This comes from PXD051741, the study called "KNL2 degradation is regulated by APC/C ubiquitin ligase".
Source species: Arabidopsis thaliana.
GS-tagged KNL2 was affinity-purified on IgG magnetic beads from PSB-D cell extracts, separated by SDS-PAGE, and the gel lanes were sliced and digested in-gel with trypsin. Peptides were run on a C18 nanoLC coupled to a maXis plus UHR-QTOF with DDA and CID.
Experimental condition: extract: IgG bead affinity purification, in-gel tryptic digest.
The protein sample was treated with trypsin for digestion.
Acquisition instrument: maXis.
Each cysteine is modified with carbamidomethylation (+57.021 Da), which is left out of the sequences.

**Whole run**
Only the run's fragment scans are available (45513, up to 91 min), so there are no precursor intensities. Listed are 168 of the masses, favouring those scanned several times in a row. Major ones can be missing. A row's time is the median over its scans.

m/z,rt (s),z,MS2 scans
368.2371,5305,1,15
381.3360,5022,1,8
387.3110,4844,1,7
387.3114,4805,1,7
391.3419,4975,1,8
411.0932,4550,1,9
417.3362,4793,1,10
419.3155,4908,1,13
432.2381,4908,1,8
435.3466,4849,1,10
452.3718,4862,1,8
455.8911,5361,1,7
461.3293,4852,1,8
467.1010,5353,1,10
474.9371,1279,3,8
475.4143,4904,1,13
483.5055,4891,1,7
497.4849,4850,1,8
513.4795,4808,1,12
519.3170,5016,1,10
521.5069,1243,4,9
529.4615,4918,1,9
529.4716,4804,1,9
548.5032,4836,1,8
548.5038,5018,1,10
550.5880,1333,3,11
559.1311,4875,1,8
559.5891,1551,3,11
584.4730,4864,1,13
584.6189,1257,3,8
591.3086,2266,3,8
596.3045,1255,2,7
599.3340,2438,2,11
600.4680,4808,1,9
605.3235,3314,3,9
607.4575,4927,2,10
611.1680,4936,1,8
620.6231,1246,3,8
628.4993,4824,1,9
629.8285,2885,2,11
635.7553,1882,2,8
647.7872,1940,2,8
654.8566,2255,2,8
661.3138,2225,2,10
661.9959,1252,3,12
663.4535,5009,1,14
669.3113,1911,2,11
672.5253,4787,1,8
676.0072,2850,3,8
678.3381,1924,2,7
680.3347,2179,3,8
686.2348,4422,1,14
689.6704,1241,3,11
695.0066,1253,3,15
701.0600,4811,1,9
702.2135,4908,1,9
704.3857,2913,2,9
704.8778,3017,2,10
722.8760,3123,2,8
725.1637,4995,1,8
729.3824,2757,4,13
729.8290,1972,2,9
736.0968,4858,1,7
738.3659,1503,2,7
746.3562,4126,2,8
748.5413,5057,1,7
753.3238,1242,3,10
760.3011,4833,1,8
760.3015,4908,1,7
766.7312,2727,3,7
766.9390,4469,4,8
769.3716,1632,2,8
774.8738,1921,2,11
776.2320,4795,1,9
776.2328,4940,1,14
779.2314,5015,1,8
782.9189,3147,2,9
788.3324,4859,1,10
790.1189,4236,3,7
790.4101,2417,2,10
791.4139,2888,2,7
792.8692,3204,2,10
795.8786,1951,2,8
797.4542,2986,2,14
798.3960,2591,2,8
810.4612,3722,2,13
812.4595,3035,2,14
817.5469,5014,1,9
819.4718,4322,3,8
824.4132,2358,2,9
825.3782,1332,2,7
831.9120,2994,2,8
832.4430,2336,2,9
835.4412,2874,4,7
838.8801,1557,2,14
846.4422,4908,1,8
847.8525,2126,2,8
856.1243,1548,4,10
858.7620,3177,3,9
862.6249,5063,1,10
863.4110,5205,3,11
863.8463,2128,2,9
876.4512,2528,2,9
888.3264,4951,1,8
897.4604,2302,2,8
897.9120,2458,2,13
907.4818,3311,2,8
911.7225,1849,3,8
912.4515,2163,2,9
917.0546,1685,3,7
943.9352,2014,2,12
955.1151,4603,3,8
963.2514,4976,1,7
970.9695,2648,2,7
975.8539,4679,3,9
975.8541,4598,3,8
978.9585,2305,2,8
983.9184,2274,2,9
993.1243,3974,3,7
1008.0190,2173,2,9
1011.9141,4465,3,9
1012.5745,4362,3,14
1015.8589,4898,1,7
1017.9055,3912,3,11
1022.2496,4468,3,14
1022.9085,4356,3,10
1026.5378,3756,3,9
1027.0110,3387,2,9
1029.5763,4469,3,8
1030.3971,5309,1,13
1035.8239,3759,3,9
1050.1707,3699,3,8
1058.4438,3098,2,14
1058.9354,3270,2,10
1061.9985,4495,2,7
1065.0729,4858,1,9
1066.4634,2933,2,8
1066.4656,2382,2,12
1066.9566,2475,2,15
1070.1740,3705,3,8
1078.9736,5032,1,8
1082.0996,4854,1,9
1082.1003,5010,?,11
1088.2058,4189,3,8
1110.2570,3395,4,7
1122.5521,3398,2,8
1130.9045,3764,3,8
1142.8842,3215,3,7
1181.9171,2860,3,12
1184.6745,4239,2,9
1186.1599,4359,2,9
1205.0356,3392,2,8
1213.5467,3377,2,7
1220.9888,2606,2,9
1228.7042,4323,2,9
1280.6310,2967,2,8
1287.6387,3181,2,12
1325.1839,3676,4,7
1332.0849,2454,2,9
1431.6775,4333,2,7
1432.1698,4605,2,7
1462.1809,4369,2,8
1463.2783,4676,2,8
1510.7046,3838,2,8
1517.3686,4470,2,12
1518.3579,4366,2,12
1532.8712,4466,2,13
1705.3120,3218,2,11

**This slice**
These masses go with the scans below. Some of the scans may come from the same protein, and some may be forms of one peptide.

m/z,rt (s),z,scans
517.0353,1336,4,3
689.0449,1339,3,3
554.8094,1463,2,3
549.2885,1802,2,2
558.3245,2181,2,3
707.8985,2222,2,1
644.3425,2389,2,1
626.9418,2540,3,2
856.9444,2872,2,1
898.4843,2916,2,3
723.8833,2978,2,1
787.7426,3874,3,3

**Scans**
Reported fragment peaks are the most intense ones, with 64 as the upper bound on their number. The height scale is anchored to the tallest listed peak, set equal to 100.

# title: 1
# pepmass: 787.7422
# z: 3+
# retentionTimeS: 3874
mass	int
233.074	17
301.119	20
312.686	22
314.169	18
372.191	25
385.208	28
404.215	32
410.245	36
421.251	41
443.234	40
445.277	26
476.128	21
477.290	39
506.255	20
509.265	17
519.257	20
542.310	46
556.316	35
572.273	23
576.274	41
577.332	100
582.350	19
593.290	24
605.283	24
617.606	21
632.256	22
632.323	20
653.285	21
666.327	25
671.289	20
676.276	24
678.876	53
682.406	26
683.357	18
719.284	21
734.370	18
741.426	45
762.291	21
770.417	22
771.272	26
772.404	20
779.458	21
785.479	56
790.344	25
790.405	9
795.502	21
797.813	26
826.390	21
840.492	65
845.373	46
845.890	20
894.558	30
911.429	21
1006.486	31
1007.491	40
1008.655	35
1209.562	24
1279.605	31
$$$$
Assignment: RSDVVALVIEAMACITEQDLK, probability 90%
Protein: GTPase Der (AXX17_At3g12040, A0A178VLJ5)
Peak identities: 477.290 -> b9^2+ | 577.332 -> b11^2+ | 632.323 -> y5 | 741.426 -> b7 | 840.492 -> b8 | 1006.486 -> y8 | 1279.605 -> y11

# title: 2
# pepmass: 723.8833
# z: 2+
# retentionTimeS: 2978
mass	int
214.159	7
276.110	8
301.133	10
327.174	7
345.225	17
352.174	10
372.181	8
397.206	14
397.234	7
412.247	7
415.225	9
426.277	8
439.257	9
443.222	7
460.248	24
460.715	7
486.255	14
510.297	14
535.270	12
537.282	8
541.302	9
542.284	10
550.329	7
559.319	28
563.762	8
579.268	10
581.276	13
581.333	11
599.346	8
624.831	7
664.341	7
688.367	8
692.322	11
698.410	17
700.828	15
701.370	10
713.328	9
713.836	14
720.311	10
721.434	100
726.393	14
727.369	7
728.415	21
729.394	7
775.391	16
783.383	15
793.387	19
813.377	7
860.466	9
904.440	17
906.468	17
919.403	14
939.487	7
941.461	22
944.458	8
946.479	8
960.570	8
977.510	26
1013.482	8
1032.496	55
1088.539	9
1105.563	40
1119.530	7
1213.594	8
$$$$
Assignment: DLIQALTNACSLK, probability 80%; or none of these, probability 20%
Protein: Ubiquitin carboxyl-terminal hydrolase 5 (UBP5, O22207), if the peptide is right
Peak identities: 541.302 -> b5 | 775.391 -> y7-18 | 793.387 -> y7 | 906.468 -> y8 | 977.510 -> y9 | 1088.539 -> y10-17 | 1105.563 -> y10

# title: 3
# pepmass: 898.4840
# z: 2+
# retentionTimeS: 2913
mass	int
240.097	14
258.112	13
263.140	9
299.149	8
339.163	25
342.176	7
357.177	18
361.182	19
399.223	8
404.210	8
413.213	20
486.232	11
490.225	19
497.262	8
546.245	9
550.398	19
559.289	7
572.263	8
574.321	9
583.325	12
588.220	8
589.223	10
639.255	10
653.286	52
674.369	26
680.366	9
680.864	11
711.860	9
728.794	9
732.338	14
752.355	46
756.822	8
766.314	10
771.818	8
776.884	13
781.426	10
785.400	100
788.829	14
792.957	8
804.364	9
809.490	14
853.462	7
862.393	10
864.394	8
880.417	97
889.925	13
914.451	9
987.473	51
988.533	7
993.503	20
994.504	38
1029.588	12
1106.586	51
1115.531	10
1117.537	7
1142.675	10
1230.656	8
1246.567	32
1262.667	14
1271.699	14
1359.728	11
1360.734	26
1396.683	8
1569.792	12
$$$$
Assignment: ILPLLMQPTLEDQER, probability 90%
Protein: hypothetical protein (AN1_LOCUS26742, A0A654GF01)
Peak identities: 550.398 -> b5 | 583.325 -> int(PLLMQ) | 776.884 -> y13-17^2+ | 785.400 -> y13^2+ | 809.490 -> b7 | 987.473 -> y8 | 1115.531 -> y9 | 1246.567 -> y10 | 1569.792 -> y13

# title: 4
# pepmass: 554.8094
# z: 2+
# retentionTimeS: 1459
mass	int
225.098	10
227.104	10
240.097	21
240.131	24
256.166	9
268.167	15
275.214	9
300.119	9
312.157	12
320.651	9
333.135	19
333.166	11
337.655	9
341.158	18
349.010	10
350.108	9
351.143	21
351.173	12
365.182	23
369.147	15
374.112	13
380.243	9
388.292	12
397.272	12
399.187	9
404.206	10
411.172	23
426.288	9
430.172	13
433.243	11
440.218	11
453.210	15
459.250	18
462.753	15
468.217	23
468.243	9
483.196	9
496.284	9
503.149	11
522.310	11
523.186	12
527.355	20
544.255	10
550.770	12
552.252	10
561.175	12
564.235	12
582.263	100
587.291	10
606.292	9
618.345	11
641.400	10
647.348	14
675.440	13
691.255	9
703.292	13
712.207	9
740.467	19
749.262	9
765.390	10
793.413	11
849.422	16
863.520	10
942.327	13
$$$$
Assignment: SGSHVNPLGIK, probability 75%; or none of these, probability 25%
Protein: tRNA (guanine(26)-N(2))-dimethyltransferase 1 (At5g15810, Q9LFU5), if the peptide is right
Peak identities: 268.167 -> int(PLG) | 351.143 -> b4-18 | 468.217 -> b5 | 527.355 -> y5 | 582.263 -> b6 | 641.400 -> y6 | 740.467 -> y7 | 849.422 -> b9

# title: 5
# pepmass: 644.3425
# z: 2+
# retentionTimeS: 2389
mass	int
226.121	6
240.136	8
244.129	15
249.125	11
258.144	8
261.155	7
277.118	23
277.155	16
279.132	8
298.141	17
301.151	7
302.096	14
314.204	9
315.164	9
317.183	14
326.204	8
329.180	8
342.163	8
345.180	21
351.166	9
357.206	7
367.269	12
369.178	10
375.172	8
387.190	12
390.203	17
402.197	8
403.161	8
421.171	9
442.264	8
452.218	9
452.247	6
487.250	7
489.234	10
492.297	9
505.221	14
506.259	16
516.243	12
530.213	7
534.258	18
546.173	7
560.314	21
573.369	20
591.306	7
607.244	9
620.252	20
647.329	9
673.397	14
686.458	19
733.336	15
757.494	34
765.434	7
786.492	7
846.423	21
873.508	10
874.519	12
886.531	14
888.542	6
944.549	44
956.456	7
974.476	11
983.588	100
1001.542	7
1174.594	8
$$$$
Assignment: LSLQLIDEDNK, probability 99%
Protein: Ubiquitin carboxyl-terminal hydrolase 5 (UBP5, O22207)
Peak identities: 244.129 -> y2-17 | 261.155 -> y2 | 314.204 -> b3 | 442.264 -> b4 | 505.221 -> y4 | 620.252 -> y5 | 733.336 -> y6 | 846.423 -> y7 | 956.456 -> y8-18 | 974.476 -> y8 | 1174.594 -> y10

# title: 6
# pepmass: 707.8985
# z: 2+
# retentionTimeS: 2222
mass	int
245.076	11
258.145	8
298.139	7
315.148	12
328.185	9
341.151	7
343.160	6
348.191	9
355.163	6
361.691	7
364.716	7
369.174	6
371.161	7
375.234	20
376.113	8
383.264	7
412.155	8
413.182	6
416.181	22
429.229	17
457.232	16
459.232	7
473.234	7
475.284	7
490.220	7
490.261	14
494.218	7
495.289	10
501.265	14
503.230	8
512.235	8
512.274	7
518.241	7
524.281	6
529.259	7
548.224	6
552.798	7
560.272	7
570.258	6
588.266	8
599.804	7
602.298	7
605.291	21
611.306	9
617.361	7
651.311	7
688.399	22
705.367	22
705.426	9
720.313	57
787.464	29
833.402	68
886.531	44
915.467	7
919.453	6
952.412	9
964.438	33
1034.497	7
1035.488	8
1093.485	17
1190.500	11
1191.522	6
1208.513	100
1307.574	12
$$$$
Assignment: SVDNIVVAAATVQK, probability 90%
Protein: GTPase Der (AXX17_At3g12040, A0A178VLJ5)
Peak identities: 258.145 -> y2-17 | 416.181 -> b4 | 475.284 -> y4 | 501.265 -> a5 | 512.235 -> b5-17 | 529.259 -> b5 | 611.306 -> b6-17 | 617.361 -> y6 | 688.399 -> y7 | 787.464 -> y8 | 886.531 -> y9

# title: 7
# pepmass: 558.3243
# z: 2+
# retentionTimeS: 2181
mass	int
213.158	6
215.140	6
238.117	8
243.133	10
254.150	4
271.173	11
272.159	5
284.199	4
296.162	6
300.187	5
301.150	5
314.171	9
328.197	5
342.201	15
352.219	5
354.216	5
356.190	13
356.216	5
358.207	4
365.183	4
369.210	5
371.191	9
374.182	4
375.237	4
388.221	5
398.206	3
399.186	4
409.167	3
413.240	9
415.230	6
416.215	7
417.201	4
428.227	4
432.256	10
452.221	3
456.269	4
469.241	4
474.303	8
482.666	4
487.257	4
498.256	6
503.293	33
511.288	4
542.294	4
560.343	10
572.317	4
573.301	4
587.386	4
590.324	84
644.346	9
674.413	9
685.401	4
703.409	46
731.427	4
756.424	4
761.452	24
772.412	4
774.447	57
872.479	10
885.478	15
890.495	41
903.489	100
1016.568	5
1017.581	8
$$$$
Assignment: VLEALSASGLR, probability 99%
Protein: tRNA (guanine(26)-N(2))-dimethyltransferase 1 (At5g15810, Q9LFU5) (or a close relative)
Peak identities: 213.158 -> b2 | 215.140 -> int(LE-28) | 243.133 -> int(LE) | 254.150 -> int(ALS-18) | 271.173 -> y2-17 | 272.159 -> int(ALS) | 296.162 -> int(LEA-18) | 314.171 -> int(LEA) | 328.197 -> y3-17 | 342.201 -> b3 | 413.240 -> b4 | 415.230 -> y4-17 | 432.256 -> y4 | 503.293 -> y5 | 572.317 -> y6-18 | 573.301 -> y6-17 | 590.324 -> y6 | 685.401 -> y7-18 | 703.409 -> y7 | 774.447 -> y8 | 885.478 -> y9-18 | 903.489 -> y9 | 1016.568 -> y10

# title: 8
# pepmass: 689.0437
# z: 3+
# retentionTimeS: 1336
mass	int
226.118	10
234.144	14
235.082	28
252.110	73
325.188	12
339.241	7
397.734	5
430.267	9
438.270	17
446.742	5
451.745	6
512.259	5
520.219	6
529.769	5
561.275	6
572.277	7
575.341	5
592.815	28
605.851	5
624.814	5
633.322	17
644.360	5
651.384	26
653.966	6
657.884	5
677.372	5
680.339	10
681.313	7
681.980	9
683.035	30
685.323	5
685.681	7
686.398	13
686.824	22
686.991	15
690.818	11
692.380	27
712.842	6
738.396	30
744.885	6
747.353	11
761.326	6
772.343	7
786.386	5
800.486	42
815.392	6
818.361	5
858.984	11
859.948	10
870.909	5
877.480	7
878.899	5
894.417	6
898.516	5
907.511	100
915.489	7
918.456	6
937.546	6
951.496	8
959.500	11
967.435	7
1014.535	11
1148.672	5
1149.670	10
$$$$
Assignment: NHPIKPQSPEHPGSVILSK, probability 90%
Protein: tRNA (guanine(26)-N(2))-dimethyltransferase 1 (At5g15810, Q9LFU5)
Peak identities: 226.118 -> int(PQ) | 234.144 -> y2 | 235.082 -> b2-17 | 252.110 -> b2 | 339.241 -> int(PIK) | 451.745 -> b8^2+ | 624.814 -> b11-17^2+ | 633.322 -> b11^2+ | 651.384 -> int(PIKPQS) | 683.035 -> p-18^3+ | 738.396 -> y14^2+ | 800.486 -> y8 | 858.984 -> y16^2+ | 859.948 -> b16^2+ | 907.511 -> y17^2+ | 937.546 -> y9 | 951.496 -> b18-17^2+

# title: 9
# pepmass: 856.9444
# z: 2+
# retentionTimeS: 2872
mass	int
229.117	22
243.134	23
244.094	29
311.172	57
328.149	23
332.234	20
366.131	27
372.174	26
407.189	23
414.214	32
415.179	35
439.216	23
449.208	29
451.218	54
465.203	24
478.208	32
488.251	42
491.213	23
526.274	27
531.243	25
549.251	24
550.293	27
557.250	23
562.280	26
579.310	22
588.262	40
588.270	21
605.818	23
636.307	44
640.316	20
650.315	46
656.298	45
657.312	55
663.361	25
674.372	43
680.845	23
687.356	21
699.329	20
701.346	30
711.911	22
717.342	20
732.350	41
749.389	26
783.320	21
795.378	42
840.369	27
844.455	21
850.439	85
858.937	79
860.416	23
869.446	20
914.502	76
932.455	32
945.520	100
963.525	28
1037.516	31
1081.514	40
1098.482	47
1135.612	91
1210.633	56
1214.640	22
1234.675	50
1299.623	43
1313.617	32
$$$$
Assignment: YSDIVTALTLSNYPR, probability 99%
Protein: Vacuolar protein sorting-associated protein 35B (VPS35B, F4I0P8)
Peak identities: 366.131 -> b3 | 636.307 -> y5 | 674.372 -> y12^2+ | 732.350 -> b7-18 | 749.389 -> y6 | 850.439 -> y7 | 945.520 -> y8-18 | 963.525 -> y8 | 1135.612 -> y10 | 1234.675 -> y11

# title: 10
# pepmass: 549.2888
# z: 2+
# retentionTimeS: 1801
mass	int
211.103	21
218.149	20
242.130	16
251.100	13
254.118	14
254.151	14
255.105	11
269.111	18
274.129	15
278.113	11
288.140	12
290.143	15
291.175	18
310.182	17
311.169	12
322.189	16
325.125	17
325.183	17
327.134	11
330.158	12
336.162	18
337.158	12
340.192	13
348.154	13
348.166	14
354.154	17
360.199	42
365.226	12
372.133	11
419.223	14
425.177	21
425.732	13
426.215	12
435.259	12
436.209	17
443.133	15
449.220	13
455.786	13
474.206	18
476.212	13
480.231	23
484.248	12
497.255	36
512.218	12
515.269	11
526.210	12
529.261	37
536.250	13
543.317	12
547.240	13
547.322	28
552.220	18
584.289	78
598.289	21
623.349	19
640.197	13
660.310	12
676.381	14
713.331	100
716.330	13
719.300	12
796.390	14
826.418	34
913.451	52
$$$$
Assignment: LASIESHANR, probability 99%
Protein: tRNA (guanine(26)-N(2))-dimethyltransferase 1 (At5g15810, Q9LFU5) (or a close relative)
Peak identities: 254.151 -> b3-18 | 348.166 -> y6-18^2+ | 360.199 -> y3 | 425.177 -> int(ESHA) | 480.231 -> y4-17 | 497.255 -> y4 | 584.289 -> y5 | 713.331 -> y6 | 826.418 -> y7 | 913.451 -> y8

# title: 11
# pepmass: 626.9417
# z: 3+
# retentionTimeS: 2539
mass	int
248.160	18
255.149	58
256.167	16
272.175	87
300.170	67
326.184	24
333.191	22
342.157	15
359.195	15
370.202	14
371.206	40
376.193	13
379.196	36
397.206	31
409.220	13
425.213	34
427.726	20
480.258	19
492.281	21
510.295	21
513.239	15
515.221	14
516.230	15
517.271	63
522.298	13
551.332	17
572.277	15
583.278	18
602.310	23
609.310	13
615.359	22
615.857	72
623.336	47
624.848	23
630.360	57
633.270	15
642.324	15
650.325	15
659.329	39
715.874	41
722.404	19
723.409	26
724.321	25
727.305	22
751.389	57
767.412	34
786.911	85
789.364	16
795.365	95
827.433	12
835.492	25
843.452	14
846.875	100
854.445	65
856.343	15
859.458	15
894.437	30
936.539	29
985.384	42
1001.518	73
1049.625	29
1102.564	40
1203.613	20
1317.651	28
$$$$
Assignment: DADGRPDEEVADEFWK, probability 99%
Protein: Ubiquitin carboxyl-terminal hydrolase 5 (UBP5, O22207)
Peak identities: 333.191 -> y2 | 480.258 -> y3 | 515.221 -> b5 | 609.310 -> y4 | 724.321 -> y5 | 727.305 -> b7 | 789.364 -> y13^2+ | 795.365 -> y6 | 846.875 -> y14^2+ | 856.343 -> b8 | 894.437 -> y7 | 985.384 -> b9

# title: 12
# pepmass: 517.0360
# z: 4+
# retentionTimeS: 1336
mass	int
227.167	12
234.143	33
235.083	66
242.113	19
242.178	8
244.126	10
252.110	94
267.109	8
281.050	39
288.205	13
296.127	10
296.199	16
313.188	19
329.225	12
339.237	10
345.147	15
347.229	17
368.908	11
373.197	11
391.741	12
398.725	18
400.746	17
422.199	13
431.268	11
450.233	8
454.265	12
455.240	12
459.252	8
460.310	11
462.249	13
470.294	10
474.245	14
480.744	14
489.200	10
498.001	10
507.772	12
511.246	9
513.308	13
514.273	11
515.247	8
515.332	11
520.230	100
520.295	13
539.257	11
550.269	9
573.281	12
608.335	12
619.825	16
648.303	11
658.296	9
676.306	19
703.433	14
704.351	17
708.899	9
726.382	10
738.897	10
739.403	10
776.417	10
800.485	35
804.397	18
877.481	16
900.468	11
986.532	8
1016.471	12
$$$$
The same neutral mass as scan 8, in a different charge state and at about the same time. Shared peaks include that scan's b2, y2 and y8.
Assignment: NHPIKPQSPEHPGSVILSK, probability 90%
Protein: tRNA (guanine(26)-N(2))-dimethyltransferase 1 (At5g15810, Q9LFU5)
Peak identities: 234.143 -> y2 | 235.083 -> b2-17 | 242.113 -> int(PGS) | 252.110 -> b2 | 313.188 -> y9^3+ | 339.237 -> int(PIK) | 347.229 -> y3 | 391.741 -> y8-18^2+ | 400.746 -> y8^2+ | 454.265 -> int(PGSVI) | 460.310 -> y4 | 462.249 -> b4 | 676.306 -> int(PQSPEH) | 703.433 -> y7 | 800.485 -> y8

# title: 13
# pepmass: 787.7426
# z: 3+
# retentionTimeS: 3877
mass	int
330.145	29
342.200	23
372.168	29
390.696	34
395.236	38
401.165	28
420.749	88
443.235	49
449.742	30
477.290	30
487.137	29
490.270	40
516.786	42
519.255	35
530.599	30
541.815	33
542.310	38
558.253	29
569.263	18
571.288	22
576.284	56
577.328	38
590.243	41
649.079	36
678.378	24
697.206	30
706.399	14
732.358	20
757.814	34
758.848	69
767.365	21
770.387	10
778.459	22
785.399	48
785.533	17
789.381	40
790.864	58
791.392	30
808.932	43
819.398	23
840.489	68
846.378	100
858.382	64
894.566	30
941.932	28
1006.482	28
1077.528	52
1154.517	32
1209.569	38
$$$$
The same precursor as scan 1 and at about the same time. Recurring here: scan 1's b8, b9^2+, b11^2+ and y8.
Assignment: RSDVVALVIEAMACITEQDLK, probability 90%
Protein: GTPase Der (AXX17_At3g12040, A0A178VLJ5)
Peak identities: 420.749 -> b8^2+ | 477.290 -> b9^2+ | 541.815 -> b10^2+ | 577.328 -> b11^2+ | 678.378 -> b13^2+ | 840.489 -> b8 | 1006.482 -> y8 | 1077.528 -> y9

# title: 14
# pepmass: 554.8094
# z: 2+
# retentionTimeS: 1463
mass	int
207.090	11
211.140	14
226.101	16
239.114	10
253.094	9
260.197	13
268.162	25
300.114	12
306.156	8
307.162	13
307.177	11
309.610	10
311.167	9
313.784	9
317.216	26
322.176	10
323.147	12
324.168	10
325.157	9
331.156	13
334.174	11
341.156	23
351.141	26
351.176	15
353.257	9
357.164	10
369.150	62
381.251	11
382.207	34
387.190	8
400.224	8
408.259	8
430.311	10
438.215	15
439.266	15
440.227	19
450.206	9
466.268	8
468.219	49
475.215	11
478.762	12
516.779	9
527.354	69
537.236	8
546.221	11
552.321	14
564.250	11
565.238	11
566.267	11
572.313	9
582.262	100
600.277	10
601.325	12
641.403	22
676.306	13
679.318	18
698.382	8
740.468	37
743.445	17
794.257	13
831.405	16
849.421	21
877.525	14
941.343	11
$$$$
Assignment: SGSHVNPLGIK, probability 99%
Protein: tRNA (guanine(26)-N(2))-dimethyltransferase 1 (At5g15810, Q9LFU5)
Peak identities: 260.197 -> y2 | 306.156 -> int(SHV-18) | 317.216 -> y3 | 324.168 -> int(SHV) | 331.156 -> b7-18^2+ | 341.156 -> a4 | 351.141 -> b4-18 | 351.176 -> int(HVN) | 369.150 -> b4 | 381.251 -> int(PLGI) | 382.207 -> int(NPLG) | 439.266 -> y8^2+ | 440.227 -> a5 | 450.206 -> b5-18 | 468.219 -> b5 | 527.354 -> y5 | 564.250 -> b6-18 | 565.238 -> b6-17 | 582.262 -> b6 | 641.403 -> y6 | 679.318 -> b7 | 740.468 -> y7 | 831.405 -> b9-18 | 849.421 -> b9 | 877.525 -> y8

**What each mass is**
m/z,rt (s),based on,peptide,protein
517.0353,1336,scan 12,NHPIKPQSPEHPGSVILSK,At5g15810
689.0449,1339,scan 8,NHPIKPQSPEHPGSVILSK,At5g15810
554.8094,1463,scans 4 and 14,SGSHVNPLGIK,At5g15810
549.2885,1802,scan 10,LASIESHANR,At5g15810 (or a close relative)
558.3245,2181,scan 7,VLEALSASGLR,At5g15810 (or a close relative)
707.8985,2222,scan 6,SVDNIVVAAATVQK,GTPase Der (A0A178VLJ5)
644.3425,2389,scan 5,LSLQLIDEDNK,UBP5
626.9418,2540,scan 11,DADGRPDEEVADEFWK,UBP5
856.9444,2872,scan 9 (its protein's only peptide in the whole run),YSDIVTALTLSNYPR,VPS35B (rests on one peptide)
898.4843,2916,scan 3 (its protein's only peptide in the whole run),ILPLLMQPTLEDQER,hypothetical protein (A0A654GF01) (rests on one peptide)
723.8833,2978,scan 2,DLIQALTNACSLK (uncertain),"UBP5, if the peptide is right"
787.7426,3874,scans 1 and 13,RSDVVALVIEAMACITEQDLK,GTPase Der (A0A178VLJ5)

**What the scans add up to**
- Scans 1, 6 and 13: 2 peptides of GTPase Der (AXX17_At3g12040, A0A178VLJ5). These scans cover residues 466-486 and 545-558 of its 675 residues.
- Scans 5 and 11: 2 peptides of Ubiquitin carboxyl-terminal hydrolase 5 (UBP5, O22207). These scans cover residues 436-451 and 698-708 of its 924 residues. Scan 2 may belong here too.
- Scans 7, 8, 10, 12 and 14: 4 peptides of tRNA (guanine(26)-N(2))-dimethyltransferase 1 (At5g15810, Q9LFU5). These scans cover residues 124-134, 263-272, 443-453 and 471-489 of its 593 residues. 2 of the peptides could also come from a close relative. Scan 4 may belong here too.